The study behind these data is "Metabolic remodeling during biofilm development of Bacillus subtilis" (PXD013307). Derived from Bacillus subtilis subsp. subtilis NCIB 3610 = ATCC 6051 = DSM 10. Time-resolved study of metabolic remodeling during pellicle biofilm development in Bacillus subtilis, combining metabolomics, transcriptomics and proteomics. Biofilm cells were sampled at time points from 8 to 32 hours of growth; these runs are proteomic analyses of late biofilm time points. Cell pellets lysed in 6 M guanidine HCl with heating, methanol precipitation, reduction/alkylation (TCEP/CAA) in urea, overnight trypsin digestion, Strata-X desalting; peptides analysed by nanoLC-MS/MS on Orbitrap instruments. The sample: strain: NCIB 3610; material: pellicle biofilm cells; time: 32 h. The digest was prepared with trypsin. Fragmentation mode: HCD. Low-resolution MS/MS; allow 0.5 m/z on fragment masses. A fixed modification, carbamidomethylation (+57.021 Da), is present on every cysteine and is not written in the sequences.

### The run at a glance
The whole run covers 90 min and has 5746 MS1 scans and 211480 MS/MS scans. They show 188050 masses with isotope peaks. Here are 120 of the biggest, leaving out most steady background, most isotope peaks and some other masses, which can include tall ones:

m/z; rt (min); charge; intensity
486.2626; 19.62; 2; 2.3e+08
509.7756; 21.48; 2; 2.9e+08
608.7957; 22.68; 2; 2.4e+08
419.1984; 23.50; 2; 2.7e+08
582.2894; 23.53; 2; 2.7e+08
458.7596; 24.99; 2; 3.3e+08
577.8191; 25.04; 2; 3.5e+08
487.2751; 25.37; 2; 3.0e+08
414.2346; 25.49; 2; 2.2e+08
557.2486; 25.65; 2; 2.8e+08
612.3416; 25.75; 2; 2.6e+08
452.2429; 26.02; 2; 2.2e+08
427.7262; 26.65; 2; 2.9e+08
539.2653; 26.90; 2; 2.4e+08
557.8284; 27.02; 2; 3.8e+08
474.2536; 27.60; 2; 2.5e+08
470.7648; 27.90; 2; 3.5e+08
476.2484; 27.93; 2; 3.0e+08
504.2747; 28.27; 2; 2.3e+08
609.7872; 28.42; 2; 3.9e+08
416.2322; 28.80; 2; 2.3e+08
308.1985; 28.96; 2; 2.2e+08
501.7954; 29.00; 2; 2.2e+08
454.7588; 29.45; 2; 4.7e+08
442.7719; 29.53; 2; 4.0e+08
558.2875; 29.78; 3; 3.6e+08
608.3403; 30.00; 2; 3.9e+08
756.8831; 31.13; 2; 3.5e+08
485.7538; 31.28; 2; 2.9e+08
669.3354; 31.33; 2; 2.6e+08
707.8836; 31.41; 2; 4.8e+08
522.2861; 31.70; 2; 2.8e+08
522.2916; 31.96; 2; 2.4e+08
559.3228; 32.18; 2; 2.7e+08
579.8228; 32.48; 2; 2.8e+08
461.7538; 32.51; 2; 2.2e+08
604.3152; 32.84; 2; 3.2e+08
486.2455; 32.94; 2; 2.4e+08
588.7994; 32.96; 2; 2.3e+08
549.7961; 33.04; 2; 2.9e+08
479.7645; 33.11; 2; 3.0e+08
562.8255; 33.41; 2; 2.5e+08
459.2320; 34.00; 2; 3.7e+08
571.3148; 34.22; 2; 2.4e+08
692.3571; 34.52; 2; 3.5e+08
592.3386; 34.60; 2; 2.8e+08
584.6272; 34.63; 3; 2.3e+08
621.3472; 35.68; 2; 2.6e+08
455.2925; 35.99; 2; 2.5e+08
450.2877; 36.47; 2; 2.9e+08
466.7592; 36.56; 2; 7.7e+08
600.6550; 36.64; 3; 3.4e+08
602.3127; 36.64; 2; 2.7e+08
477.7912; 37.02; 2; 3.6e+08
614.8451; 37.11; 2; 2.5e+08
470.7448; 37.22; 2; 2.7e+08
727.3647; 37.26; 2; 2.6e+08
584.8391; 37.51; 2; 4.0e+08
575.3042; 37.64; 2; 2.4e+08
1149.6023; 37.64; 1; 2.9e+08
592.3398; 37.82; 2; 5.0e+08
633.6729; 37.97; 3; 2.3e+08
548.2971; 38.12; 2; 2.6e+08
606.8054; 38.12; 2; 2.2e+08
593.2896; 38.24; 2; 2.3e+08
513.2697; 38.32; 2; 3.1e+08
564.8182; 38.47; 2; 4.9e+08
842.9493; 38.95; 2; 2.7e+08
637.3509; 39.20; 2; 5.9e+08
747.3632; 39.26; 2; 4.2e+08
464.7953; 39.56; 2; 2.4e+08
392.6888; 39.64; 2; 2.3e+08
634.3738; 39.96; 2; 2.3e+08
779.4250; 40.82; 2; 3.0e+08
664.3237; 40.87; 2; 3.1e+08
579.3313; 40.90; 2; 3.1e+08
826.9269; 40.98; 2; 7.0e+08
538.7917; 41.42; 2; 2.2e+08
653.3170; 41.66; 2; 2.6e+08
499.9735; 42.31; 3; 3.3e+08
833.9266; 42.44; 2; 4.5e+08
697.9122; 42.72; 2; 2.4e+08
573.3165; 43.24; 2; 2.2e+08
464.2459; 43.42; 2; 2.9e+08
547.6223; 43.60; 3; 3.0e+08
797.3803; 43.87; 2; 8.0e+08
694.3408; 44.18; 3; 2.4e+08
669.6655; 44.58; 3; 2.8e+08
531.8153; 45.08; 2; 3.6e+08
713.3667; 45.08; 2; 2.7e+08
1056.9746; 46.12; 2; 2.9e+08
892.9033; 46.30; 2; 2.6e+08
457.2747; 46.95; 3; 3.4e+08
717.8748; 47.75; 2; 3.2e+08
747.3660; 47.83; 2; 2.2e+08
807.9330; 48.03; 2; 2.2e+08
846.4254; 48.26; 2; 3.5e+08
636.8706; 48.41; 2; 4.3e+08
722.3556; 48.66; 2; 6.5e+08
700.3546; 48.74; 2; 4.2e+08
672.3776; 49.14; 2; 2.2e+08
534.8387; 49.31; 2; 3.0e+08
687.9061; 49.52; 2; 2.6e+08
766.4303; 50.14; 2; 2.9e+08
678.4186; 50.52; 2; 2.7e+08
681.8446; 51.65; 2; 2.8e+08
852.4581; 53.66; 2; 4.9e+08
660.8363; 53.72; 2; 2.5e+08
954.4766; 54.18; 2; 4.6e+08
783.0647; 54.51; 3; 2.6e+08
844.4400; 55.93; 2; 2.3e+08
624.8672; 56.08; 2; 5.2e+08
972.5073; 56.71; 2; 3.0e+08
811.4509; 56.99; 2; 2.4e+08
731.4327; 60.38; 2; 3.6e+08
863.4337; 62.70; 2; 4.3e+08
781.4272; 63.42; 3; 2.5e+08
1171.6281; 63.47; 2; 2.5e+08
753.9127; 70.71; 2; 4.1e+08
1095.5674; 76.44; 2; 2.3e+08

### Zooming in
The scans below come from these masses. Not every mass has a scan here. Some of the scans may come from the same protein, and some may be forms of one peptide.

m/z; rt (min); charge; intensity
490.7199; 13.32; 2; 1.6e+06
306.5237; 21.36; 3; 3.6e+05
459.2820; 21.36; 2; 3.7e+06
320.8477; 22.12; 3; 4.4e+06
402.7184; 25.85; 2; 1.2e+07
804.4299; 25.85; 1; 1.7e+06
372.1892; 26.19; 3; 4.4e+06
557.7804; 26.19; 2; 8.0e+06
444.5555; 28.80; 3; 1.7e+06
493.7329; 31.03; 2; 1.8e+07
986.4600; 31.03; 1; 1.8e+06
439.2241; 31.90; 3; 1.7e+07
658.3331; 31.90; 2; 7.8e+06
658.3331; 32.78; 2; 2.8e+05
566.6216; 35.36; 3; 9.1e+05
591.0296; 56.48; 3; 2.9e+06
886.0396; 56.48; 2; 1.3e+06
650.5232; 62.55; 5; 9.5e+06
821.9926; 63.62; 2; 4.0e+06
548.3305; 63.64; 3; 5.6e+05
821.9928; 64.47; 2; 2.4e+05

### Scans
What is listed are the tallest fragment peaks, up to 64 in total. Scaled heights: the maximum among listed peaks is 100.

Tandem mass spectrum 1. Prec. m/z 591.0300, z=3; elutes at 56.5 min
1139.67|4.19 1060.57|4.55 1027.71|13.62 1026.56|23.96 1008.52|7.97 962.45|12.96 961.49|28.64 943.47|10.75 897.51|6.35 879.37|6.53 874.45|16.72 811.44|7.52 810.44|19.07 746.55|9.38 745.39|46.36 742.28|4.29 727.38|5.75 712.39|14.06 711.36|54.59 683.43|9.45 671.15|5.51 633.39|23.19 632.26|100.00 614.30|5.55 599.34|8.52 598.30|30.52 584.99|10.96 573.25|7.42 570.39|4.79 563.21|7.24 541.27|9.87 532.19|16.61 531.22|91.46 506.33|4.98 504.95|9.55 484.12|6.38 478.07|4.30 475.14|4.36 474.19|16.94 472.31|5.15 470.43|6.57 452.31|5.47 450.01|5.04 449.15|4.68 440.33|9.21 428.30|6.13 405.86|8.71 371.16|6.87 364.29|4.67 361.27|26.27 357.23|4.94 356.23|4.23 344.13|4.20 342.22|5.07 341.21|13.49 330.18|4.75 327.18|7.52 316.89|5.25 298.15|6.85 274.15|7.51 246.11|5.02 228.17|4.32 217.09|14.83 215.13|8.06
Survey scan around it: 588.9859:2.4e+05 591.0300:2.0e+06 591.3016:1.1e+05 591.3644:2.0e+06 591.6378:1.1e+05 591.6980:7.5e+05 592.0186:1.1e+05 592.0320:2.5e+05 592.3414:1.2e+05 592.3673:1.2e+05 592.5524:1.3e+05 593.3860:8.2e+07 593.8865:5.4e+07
Assigned peaks: {"274.15": "y2+ +VR", "361.27": "y3+ +S", "474.19": "y4+ +L", "531.22": "y5+ +G", "632.26": "y6+ +T", "745.39": "y7+ +L", "874.45": "y8+ +E", "961.49": "y9+ +S", "1060.57": "y10+ +V", "228.17": "b2+ +KV", "341.21": "b3+ +I", "428.30": "b4+ +S", "215.13": "b4++", "541.27": "b5+ +I", "598.30": "b6+ +G", "711.36": "b7+ +I", "356.23": "b7++", "810.44": "b8+ +V", "405.86": "b8++", "897.51": "b9+ +S", "449.15": "b9++", "1026.56": "b10+ +E", "1139.67": "b11+ +L", "344.13": "y3-NH3+", "614.30": "y6-H2O+", "727.38": "y7-H2O+", "943.47": "y9-H2O+", "440.33": "b9-H2O++", "1008.52": "b10-H2O+", "504.95": "b10-H2O++", "683.43": "a7+", "584.99": "precursor-H2O+++", "475.14": "y4+ 13C", "532.19": "y5+ 13C", "599.34": "b6+ 13C", "633.39": "y6+ 13C", "712.39": "b7+ 13C", "746.55": "y7+ 13C", "811.44": "b8+ 13C", "962.45": "y9+ 13C", "1027.71": "b10+ 13C"}
ID: KVISIGIVSELTGLSVR (confidence 99%)
Protein: HTH-type transcriptional regulator TnrA (tnrA, Q45666)

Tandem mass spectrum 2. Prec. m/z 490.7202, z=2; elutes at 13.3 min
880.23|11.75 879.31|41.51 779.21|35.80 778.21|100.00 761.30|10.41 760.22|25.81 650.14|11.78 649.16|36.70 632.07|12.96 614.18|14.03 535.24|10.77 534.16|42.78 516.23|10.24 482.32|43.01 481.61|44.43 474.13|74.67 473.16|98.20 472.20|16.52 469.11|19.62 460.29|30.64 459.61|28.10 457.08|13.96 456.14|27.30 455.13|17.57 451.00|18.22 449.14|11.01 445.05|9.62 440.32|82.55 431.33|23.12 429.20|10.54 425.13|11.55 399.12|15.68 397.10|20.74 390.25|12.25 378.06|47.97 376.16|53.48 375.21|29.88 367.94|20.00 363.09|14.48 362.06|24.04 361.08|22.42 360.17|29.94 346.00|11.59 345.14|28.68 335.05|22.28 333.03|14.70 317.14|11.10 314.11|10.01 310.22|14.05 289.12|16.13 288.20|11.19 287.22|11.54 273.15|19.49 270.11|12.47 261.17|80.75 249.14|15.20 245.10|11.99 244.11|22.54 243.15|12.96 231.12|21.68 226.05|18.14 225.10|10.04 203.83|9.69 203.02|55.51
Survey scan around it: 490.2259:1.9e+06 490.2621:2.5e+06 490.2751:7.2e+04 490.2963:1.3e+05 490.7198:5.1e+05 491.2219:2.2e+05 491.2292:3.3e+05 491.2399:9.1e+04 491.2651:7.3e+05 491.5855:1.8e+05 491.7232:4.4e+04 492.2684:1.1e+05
Assigned peaks: {"310.22": "y2+ +YK", "397.10": "y3+ +S", "534.16": "y4+ +H", "649.16": "y5+ +D", "778.21": "y6+ +E", "879.31": "y7+ +T", "440.32": "y7++", "203.02": "b2+ +TT", "760.22": "y6-H2O+", "314.11": "b3-H2O+", "481.61": "precursor-H2O++", "535.24": "y4+ 13C", "650.14": "y5+ 13C", "761.30": "y6-H2O+ 13C", "779.21": "y6+ 13C", "880.23": "y7+ 13C"}
ID: TTEDHSYK (confidence 99%)
Protein: HTH-type transcriptional regulator TnrA (tnrA, Q45666)

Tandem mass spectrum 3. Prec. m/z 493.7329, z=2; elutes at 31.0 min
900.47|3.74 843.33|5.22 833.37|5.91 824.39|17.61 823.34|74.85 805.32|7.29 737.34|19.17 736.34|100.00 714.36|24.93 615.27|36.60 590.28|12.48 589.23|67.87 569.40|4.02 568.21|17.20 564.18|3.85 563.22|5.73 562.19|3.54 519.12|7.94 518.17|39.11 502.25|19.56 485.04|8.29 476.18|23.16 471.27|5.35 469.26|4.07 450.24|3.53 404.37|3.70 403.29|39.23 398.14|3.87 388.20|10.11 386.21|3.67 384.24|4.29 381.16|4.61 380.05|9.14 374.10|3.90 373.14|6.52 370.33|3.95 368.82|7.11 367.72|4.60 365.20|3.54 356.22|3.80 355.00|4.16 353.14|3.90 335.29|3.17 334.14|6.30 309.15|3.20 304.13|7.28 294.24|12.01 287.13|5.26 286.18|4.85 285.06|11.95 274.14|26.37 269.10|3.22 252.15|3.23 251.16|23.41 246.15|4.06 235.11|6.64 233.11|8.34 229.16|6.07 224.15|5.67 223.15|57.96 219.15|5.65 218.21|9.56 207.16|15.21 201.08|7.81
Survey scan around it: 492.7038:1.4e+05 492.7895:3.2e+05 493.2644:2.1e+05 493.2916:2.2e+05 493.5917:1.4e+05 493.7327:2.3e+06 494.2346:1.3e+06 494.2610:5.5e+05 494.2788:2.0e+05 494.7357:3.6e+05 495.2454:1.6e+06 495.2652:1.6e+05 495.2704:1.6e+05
Assigned peaks: {"304.13": "y2+ +ER", "403.29": "y3+ +V", "518.17": "y4+ +D", "589.23": "y5+ +A", "736.34": "y6+ +F", "823.34": "y7+ +S", "251.16": "b2+ +YS", "398.14": "b3+ +F", "469.26": "b4+ +A", "287.13": "y2-NH3+", "386.21": "y3-NH3+", "805.32": "y7-H2O+", "233.11": "b2-H2O+", "380.05": "b3-H2O+", "223.15": "a2+", "404.37": "y3+ 13C", "519.12": "y4+ 13C", "590.28": "y5+ 13C", "737.34": "y6+ 13C", "824.39": "y7+ 13C"}
ID: YSFADVER (confidence 99%)
Protein: HTH-type transcriptional regulator TnrA (tnrA, Q45666)

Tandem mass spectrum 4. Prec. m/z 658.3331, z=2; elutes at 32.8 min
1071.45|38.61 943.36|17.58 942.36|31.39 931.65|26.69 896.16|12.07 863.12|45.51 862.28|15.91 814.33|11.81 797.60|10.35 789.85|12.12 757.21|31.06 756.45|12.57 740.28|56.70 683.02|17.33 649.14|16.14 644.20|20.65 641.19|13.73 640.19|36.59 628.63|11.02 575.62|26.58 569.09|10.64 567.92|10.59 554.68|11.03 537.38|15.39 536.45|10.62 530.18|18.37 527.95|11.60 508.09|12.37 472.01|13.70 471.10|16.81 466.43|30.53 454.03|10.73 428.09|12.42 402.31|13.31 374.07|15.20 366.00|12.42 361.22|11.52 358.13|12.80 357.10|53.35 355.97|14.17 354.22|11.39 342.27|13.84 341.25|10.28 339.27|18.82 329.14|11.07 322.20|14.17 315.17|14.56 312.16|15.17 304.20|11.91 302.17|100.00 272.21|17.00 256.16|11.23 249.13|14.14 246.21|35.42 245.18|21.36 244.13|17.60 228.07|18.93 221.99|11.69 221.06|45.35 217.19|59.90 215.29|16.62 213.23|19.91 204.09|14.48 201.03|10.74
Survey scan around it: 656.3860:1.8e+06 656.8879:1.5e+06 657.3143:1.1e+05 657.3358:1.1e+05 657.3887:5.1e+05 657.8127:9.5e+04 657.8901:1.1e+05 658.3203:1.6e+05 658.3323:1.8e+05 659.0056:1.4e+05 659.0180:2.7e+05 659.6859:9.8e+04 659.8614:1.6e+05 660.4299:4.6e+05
Assigned peaks: {"322.20": "y2+ +FR", "530.18": "y4+ +AH", "644.20": "y5+ +N", "757.21": "y6+ +L", "942.36": "y8+ +GQ", "1071.45": "y9+ +E", "245.18": "b2+ +ML", "374.07": "b3+ +E", "740.28": "y6-NH3+", "355.97": "b3-H2O+", "217.19": "a2+", "649.14": "precursor-H2O++", "943.36": "y8+ 13C"}
ID: MLEGQLNAHFR (confidence 99%)
Protein: HTH-type transcriptional regulator TnrA (tnrA, Q45666)

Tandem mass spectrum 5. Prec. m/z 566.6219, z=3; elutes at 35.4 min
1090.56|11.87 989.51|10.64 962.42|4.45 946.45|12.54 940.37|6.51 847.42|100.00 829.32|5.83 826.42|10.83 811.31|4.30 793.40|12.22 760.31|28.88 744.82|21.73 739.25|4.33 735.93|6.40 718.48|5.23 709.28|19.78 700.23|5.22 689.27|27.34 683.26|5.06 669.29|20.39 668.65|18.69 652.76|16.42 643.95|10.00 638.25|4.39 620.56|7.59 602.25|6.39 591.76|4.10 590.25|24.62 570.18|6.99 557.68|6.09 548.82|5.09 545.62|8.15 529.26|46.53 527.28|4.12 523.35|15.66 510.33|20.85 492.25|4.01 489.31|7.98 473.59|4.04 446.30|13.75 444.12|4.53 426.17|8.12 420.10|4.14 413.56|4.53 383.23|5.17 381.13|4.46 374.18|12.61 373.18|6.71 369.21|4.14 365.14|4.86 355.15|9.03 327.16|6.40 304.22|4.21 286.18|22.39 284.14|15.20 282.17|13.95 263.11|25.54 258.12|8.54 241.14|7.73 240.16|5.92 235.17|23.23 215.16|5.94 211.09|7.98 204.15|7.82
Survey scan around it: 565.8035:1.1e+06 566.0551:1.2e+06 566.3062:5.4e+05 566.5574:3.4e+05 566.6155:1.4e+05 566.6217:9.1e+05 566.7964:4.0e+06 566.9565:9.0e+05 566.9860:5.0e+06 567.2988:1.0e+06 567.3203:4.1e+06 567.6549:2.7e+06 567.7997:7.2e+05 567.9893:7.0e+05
Assigned peaks: {"304.22": "y2+ +ER", "570.18": "y4+ +HE", "683.26": "y5+ +L", "811.31": "y6+ +Q", "940.37": "y7+ +E", "527.28": "y8++ +I", "591.76": "y9++ +E", "620.56": "y10++ +G", "669.29": "y11++ +P", "446.30": "y11+++", "718.48": "y12++ +V", "263.11": "b2+ +VY", "793.40": "y6-H2O+", "235.17": "a2+"}
ID: VYVPGEIEQLHEER (confidence 99%)
Protein: Uncharacterized oxidoreductase YjmC (yjmC, O34736)

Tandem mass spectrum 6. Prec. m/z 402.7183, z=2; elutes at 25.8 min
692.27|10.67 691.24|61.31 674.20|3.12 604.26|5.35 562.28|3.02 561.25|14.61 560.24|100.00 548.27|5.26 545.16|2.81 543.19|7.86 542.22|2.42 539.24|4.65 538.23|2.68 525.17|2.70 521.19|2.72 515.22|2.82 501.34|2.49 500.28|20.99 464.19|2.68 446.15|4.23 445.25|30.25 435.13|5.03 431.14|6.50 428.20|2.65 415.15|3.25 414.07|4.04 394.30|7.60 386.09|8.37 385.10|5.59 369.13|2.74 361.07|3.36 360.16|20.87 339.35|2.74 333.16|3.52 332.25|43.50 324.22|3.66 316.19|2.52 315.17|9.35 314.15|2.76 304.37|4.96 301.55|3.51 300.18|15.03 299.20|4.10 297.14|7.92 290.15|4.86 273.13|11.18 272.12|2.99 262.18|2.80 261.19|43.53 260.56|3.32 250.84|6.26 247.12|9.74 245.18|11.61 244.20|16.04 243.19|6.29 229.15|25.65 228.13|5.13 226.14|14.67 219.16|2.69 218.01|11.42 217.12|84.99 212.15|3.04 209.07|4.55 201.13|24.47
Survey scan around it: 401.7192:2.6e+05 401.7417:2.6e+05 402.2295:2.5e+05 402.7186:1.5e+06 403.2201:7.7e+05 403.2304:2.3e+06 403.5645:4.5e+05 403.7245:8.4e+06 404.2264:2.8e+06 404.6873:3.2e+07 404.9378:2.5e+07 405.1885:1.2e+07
Assigned peaks: {"261.19": "y2+ +NK", "445.25": "y4+ +IA", "560.24": "y5+ +D", "691.24": "y6+ +M", "245.18": "b2+ +LM", "360.16": "b3+ +D", "243.19": "y2-H2O+", "244.20": "y2-NH3+", "314.15": "y3-H2O+", "315.17": "y3-NH3+", "428.20": "y4-NH3+", "217.12": "a2+", "332.25": "y3+ or a3+", "361.07": "b3+ 13C", "446.15": "y4+ 13C", "561.25": "y5+ 13C", "692.27": "y6+ 13C"}
ID: LMDIANK (confidence 99%)
Protein: HTH-type transcriptional regulator TnrA (tnrA, Q45666)

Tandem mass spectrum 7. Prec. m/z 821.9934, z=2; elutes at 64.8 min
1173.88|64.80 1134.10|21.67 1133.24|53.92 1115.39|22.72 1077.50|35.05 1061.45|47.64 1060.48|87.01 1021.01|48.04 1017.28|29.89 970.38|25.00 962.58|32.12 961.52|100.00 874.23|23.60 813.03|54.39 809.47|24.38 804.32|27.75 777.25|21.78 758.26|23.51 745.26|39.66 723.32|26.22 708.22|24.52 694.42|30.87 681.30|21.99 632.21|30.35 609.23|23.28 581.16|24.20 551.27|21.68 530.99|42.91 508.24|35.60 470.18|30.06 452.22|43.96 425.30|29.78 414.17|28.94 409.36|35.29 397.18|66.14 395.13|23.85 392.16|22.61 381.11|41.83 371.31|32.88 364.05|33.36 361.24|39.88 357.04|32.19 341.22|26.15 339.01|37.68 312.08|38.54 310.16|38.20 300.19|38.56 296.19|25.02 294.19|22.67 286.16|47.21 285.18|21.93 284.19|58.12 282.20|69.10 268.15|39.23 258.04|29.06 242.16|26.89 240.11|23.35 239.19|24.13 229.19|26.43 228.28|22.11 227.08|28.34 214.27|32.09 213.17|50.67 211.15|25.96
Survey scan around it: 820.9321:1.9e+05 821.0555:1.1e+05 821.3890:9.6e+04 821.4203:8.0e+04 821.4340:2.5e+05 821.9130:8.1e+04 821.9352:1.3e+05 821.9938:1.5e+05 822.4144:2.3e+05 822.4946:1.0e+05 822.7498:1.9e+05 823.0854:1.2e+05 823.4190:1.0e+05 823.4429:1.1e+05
Relative to scan 1, the neutral mass is about 128.10 Da lighter. The peaks in common include scan 1's y3+, y6+, y7+, y9+ and y10+. Moved by the same mass: that scan's b3+ to 213.17 (b2+ here), b4+ to 300.19 (b3+ here), b6+ to 470.18 (b5+ here).
Assigned peaks: {"361.24": "y3+ +SVR", "632.21": "y6+ +TGL", "745.26": "y7+ +L", "961.52": "y9+ +SE", "1060.48": "y10+ +V", "530.99": "y10++", "1173.88": "y11+ +I", "213.17": "b2+ +VI", "300.19": "b3+ +S", "470.18": "b5+ +IG", "282.20": "b3-H2O+", "395.13": "b4-H2O+", "452.22": "b5-H2O+", "813.03": "precursor-H2O++", "962.58": "y9+ 13C", "1061.45": "y10+ 13C"}
ID: VISIGIVSELTGLSVR (confidence 99%)
Protein: HTH-type transcriptional regulator TnrA (tnrA, Q45666)

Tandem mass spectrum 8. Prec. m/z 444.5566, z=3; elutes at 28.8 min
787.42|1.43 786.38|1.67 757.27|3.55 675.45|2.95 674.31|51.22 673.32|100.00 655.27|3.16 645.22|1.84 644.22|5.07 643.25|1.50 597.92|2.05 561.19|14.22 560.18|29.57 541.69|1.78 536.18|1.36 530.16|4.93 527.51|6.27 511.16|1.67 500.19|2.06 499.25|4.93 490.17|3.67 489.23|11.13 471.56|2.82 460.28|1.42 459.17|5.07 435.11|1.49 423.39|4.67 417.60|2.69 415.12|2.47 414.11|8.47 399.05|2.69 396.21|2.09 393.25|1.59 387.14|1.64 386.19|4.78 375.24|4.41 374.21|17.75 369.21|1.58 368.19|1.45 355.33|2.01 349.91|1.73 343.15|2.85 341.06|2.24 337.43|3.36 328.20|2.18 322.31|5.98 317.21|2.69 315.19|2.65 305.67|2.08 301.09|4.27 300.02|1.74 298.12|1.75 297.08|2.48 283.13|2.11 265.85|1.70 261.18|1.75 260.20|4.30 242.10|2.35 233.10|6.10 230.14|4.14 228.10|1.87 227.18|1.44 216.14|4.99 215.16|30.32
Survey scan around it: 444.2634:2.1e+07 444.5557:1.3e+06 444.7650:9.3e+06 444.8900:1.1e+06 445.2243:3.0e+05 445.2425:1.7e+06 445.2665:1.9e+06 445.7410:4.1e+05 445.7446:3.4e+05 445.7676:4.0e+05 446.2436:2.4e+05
Relative to scan 4, this peptide measures about 16.00 Da heavier. Recurring here: scan 4's y4+, y5+ and y6+.
Assigned peaks: {"459.17": "y3+ +HFR", "530.16": "y4+ +A", "644.22": "y5+ +N", "757.27": "y6+ +L", "233.10": "a2+", "460.28": "y3+ 13C", "645.22": "y5+ 13C"}
ID: M[+15.9949]LEGQLNAHFR (confidence 90%)
Protein: HTH-type transcriptional regulator TnrA (tnrA, Q45666)

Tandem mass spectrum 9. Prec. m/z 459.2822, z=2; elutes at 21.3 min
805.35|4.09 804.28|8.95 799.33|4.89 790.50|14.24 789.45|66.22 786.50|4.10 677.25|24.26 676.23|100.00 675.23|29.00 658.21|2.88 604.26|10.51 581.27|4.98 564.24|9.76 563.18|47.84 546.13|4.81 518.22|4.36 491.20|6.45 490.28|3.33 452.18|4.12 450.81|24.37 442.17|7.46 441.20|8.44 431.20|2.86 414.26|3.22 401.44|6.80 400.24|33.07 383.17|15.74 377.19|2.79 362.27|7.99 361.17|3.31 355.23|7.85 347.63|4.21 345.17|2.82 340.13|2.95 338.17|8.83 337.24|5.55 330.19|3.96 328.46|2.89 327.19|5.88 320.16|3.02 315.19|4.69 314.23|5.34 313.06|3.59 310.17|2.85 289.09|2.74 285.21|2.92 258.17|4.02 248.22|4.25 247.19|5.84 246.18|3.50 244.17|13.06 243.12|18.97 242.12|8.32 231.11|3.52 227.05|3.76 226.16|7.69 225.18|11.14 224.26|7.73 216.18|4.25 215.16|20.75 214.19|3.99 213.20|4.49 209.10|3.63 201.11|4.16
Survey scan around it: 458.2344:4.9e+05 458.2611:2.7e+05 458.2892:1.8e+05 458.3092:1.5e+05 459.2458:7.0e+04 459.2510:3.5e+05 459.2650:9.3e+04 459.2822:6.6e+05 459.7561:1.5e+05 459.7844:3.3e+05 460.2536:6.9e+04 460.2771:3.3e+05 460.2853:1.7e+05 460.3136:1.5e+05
Assigned peaks: {"400.24": "y3+ +PQR", "563.18": "y4+ +Y", "676.23": "y5+ +I", "789.45": "y6+ +L", "242.12": "b2+ +KL", "355.23": "b3+ +I", "518.22": "b4+ +Y", "383.17": "y3-NH3+", "224.26": "b2-H2O+", "225.18": "b2-NH3+", "337.24": "b3-H2O+", "338.17": "b3-NH3+", "327.19": "a3+", "564.24": "y4+ 13C", "677.25": "y5+ 13C", "790.50": "y6+ 13C"}
ID: KLIYPQR (confidence 95%)
Protein: HTH-type transcriptional regulator TnrA (tnrA, Q45666)

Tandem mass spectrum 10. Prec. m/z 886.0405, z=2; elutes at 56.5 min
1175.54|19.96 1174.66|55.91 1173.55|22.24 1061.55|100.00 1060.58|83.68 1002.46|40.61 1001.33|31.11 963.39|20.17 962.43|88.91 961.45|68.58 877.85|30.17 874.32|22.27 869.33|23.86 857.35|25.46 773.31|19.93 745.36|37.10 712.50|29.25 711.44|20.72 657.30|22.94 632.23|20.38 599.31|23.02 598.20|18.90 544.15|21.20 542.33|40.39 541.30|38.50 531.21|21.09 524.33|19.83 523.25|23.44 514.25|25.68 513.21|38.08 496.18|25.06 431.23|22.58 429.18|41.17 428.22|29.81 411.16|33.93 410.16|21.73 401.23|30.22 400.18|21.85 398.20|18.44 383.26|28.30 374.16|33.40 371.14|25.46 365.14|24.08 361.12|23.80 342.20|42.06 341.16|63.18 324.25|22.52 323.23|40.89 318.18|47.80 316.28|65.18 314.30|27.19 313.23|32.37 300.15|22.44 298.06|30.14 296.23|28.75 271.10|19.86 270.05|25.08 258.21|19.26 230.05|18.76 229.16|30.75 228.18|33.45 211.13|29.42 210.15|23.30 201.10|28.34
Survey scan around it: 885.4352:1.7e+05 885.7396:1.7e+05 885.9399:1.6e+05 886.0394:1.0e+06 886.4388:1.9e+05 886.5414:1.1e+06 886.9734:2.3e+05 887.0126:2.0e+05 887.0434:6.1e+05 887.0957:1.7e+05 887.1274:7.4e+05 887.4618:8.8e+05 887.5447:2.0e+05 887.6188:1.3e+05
The same neutral mass as scan 1, at another charge and at about the same time. The peaks in common include that scan's b7+, y3+, y5+, y6+, y7+, y8+, y9+ and y10+.
Assigned peaks: {"361.12": "y3+ +SVR", "531.21": "y5+ +GL", "632.23": "y6+ +T", "745.36": "y7+ +L", "874.32": "y8+ +E", "961.45": "y9+ +S", "1060.58": "y10+ +V", "1173.55": "y11+ +I", "228.18": "b2+ +KV", "341.16": "b3+ +I", "428.22": "b4+ +S", "541.30": "b5+ +I", "598.20": "b6+ +G", "711.44": "b7+ +I", "210.15": "b2-H2O+", "211.13": "b2-NH3+", "323.23": "b3-H2O+", "410.16": "b4-H2O+", "411.16": "b4-NH3+", "523.25": "b5-H2O+", "313.23": "a3+", "400.18": "a4+"}
ID: KVISIGIVSELTGLSVR (confidence 99%)
Protein: HTH-type transcriptional regulator TnrA (tnrA, Q45666)

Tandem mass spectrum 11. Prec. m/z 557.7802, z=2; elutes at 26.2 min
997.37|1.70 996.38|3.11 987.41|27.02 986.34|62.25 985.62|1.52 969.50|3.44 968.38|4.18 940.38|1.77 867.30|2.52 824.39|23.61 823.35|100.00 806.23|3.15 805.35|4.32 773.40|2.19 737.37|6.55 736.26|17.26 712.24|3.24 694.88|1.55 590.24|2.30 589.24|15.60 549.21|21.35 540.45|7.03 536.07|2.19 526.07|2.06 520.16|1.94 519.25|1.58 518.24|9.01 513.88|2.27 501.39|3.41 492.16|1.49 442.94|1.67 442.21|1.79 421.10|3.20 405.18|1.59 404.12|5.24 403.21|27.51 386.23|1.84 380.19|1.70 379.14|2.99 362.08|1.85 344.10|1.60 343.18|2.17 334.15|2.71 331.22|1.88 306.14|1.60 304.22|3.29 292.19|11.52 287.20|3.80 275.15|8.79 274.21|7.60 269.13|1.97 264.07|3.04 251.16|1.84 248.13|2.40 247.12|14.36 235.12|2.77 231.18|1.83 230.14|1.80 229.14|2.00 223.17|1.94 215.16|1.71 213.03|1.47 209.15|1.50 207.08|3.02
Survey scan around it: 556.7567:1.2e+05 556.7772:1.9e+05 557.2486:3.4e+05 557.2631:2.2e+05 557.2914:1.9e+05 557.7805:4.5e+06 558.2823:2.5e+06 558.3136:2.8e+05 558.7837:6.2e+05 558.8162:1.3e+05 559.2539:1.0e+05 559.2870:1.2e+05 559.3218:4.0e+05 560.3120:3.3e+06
Compared with scan 3, the neutral mass is about 128.09 Da heavier. Shared peaks include scan 3's y2+, y3+, y4+, y5+, y6+ and y7+. Shifted by that mass: scan 3's b2+ to 379.14 (b3+ here), b3+ to 526.07 (b4+ here).
Assigned peaks: {"304.22": "y2+ +ER", "403.21": "y3+ +V", "518.24": "y4+ +D", "589.24": "y5+ +A", "736.26": "y6+ +F", "823.35": "y7+ +S", "986.34": "y8+ +Y", "292.19": "b2+ +KY", "379.14": "b3+ +S", "526.07": "b4+ +F", "712.24": "b6+ +AD", "287.20": "y2-NH3+", "805.35": "y7-H2O+", "968.38": "y8-H2O+", "274.21": "b2-H2O+", "275.15": "b2-NH3+", "264.07": "a2+", "404.12": "y3+ 13C", "519.25": "y4+ 13C", "590.24": "y5+ 13C", "737.37": "y6+ 13C", "824.39": "y7+ 13C", "987.41": "y8+ 13C"}
ID: KYSFADVER (confidence 99%)
Protein: HTH-type transcriptional regulator TnrA (tnrA, Q45666)

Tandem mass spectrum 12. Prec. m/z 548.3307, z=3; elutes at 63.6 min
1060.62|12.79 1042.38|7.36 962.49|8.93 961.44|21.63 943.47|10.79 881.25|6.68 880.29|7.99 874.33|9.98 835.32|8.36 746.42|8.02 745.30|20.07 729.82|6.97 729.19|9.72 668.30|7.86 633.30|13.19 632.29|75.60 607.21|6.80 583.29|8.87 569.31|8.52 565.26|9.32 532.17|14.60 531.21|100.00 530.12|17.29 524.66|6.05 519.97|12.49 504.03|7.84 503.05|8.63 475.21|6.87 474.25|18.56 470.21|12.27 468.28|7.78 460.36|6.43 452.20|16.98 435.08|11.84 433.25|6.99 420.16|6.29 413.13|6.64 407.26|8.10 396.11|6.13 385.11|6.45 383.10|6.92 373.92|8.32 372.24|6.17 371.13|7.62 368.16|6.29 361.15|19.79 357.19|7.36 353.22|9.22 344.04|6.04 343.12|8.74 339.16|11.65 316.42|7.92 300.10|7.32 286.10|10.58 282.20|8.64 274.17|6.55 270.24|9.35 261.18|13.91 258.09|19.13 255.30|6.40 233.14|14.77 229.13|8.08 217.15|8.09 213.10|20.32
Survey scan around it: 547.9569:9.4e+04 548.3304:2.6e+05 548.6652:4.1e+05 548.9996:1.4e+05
The same neutral mass as scan 7, at another charge. The peaks in common include that scan's b2+, b3+, b5+, y3+, y6+, y7+, y9+ and y10+.
Assigned peaks: {"274.17": "y2+ +VR", "361.15": "y3+ +S", "474.25": "y4+ +L", "531.21": "y5+ +G", "632.29": "y6+ +T", "745.30": "y7+ +L", "874.33": "y8+ +E", "961.44": "y9+ +S", "1060.62": "y10+ +V", "213.10": "b2+ +VI", "300.10": "b3+ +S", "413.13": "b4+ +I", "470.21": "b5+ +G", "583.29": "b6+ +I", "343.12": "y3-H2O+", "943.47": "y9-H2O+", "282.20": "b3-H2O+", "452.20": "b5-H2O+", "565.26": "b6-H2O+", "475.21": "y4+ 13C", "532.17": "y5+ 13C", "633.30": "y6+ 13C", "746.42": "y7+ 13C", "962.49": "y9+ 13C"}
ID: VISIGIVSELTGLSVR (confidence 99%)
Protein: HTH-type transcriptional regulator TnrA (tnrA, Q45666)

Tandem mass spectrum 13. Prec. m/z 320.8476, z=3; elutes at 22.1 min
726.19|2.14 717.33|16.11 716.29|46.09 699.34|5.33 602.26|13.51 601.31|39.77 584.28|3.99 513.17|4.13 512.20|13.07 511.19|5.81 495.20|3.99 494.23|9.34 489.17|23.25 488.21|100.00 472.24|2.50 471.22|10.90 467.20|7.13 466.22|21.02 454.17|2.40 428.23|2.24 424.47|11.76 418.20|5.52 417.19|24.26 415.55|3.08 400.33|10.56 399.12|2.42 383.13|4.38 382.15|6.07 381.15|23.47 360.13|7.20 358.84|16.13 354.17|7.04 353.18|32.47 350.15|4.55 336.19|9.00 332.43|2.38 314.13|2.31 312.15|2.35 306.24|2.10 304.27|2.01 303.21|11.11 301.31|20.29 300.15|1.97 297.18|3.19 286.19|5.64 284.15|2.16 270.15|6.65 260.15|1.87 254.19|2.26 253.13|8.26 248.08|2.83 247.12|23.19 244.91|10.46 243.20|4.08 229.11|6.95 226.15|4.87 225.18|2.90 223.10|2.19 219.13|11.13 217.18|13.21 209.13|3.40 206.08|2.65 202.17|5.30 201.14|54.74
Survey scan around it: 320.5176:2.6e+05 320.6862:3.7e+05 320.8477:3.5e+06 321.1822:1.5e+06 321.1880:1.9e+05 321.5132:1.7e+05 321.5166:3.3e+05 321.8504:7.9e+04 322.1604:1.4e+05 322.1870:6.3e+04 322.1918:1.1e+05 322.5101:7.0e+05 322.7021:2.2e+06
Compared with scan 6, the neutral mass is about 156.10 Da heavier. Recurring here: scan 6's b3+. Shifted by that mass: scan 6's y2+ to 417.19 (y3+ here), y4+ to 601.31 (y5+ here), y5+ to 716.29 (y6+ here).
Assigned peaks: {"303.21": "y2+ +KR", "417.19": "y3+ +N", "488.21": "y4+ +A", "601.31": "y5+ +I", "301.31": "y5++", "201.14": "y5+++", "716.29": "y6+ +D", "358.84": "y6++", "424.47": "y7++ +M", "360.13": "b3+ +LMD", "471.22": "y4-NH3+", "418.20": "y3+ 13C", "472.24": "y4-NH3+ 13C", "489.17": "y4+ 13C", "602.26": "y5+ 13C", "717.33": "y6+ 13C"}
ID: LMDIANKR (confidence 99%)
Protein: HTH-type transcriptional regulator TnrA (tnrA, Q45666)

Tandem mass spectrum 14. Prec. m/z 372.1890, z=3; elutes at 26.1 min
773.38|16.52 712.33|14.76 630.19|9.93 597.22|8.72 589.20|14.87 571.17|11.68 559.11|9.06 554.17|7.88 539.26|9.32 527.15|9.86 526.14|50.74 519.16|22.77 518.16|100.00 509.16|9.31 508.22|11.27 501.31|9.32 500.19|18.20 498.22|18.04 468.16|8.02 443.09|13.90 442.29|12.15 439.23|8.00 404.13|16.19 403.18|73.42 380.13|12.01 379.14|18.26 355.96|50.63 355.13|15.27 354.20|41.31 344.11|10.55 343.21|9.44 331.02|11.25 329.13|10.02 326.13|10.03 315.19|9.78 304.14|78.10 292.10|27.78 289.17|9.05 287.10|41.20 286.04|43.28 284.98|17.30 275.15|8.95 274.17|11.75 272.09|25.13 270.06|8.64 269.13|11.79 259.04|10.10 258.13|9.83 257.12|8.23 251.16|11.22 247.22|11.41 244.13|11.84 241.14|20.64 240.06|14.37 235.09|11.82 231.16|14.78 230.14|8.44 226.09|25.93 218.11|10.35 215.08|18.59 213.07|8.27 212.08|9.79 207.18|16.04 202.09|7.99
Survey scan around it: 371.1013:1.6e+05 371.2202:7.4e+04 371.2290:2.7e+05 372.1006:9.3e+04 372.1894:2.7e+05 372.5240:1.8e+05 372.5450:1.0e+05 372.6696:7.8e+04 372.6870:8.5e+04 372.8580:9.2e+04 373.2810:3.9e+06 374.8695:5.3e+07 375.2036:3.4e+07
The same neutral mass as scan 11, in a different charge state and at about the same time. The peaks in common include that scan's b2+, b3+, b4+, b6+, y2+, y3+, y4+ and y5+.
Assigned peaks: {"304.14": "y2+ +ER", "403.18": "y3+ +V", "202.09": "y3++", "518.16": "y4+ +D", "589.20": "y5+ +A", "292.10": "b2+ +KY", "379.14": "b3+ +S", "526.14": "b4+ +F", "597.22": "b5+ +A", "712.33": "b6+ +D", "508.22": "b4-H2O+", "404.13": "y3+ 13C", "519.16": "y4+ 13C", "527.15": "b4+ 13C"}
ID: KYSFADVER (confidence 99%)
Protein: HTH-type transcriptional regulator TnrA (tnrA, Q45666)

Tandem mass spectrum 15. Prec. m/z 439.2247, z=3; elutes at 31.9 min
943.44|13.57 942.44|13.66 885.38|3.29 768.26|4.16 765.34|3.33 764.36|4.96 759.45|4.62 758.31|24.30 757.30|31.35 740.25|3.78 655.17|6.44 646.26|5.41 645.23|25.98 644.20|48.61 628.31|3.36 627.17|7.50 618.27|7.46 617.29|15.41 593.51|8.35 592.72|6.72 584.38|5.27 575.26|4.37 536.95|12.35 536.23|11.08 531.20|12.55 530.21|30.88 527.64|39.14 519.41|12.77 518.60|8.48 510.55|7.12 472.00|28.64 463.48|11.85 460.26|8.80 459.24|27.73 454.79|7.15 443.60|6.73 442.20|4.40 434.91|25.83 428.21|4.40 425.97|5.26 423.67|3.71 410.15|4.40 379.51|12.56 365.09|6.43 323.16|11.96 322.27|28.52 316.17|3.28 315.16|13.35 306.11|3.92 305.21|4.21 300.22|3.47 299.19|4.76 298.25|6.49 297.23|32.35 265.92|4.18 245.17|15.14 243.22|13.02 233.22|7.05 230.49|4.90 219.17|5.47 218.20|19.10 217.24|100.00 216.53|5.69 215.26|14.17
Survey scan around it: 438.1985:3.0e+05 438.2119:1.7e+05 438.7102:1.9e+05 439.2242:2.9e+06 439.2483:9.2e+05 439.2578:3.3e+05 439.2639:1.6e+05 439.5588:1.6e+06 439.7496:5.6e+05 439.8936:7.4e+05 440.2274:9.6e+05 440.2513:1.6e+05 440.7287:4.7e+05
The same neutral mass as scan 4, at another charge. The peaks in common include that scan's b2+, y2+, y4+, y5+, y6+ and y8+.
Assigned peaks: {"322.27": "y2+ +FR", "459.24": "y3+ +H", "530.21": "y4+ +A", "644.20": "y5+ +N", "757.30": "y6+ +L", "379.51": "y6++", "885.38": "y7+ +Q", "942.44": "y8+ +G", "472.00": "y8++", "315.16": "y8+++", "536.23": "y9++ +E", "592.72": "y10++ +L", "245.17": "b2+ +ML", "442.20": "y3-NH3+", "217.24": "a2+", "460.26": "y3+ 13C", "531.20": "y4+ 13C", "645.23": "y5+ 13C"}
ID: MLEGQLNAHFR (confidence 99%)
Protein: HTH-type transcriptional regulator TnrA (tnrA, Q45666)

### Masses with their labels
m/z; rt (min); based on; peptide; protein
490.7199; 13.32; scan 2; TTEDHSYK; tnrA
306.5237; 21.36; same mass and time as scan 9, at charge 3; KLIYPQR; tnrA
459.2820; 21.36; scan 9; KLIYPQR; tnrA
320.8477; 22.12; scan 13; LMDIANKR; tnrA
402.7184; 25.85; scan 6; LMDIANK; tnrA
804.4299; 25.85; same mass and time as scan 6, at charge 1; LMDIANK; tnrA
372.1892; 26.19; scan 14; KYSFADVER; tnrA
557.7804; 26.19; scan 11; KYSFADVER; tnrA
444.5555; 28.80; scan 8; M[+15.9949]LEGQLNAHFR; tnrA
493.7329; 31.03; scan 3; YSFADVER; tnrA
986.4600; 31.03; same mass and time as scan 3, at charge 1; YSFADVER; tnrA
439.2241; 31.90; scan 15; MLEGQLNAHFR; tnrA
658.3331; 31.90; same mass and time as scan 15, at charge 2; MLEGQLNAHFR; tnrA
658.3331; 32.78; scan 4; MLEGQLNAHFR; tnrA
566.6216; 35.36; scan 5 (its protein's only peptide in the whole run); VYVPGEIEQLHEER; yjmC (rests on one peptide)
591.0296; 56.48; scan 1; KVISIGIVSELTGLSVR; tnrA
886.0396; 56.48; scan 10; KVISIGIVSELTGLSVR; tnrA
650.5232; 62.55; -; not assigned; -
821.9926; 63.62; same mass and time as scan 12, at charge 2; VISIGIVSELTGLSVR; tnrA
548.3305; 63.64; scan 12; VISIGIVSELTGLSVR; tnrA
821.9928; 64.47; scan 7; VISIGIVSELTGLSVR; tnrA

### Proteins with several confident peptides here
- Scans 1, 2, 3, 4, 6, 7, 8, 9, 10, 11, 12, 13, 14 and 15: 9 peptides of HTH-type transcriptional regulator TnrA (tnrA, Q45666). These scans cover residues 2-9, 12-28, 37-43, 50-66 and 96-106 of its 110 residues.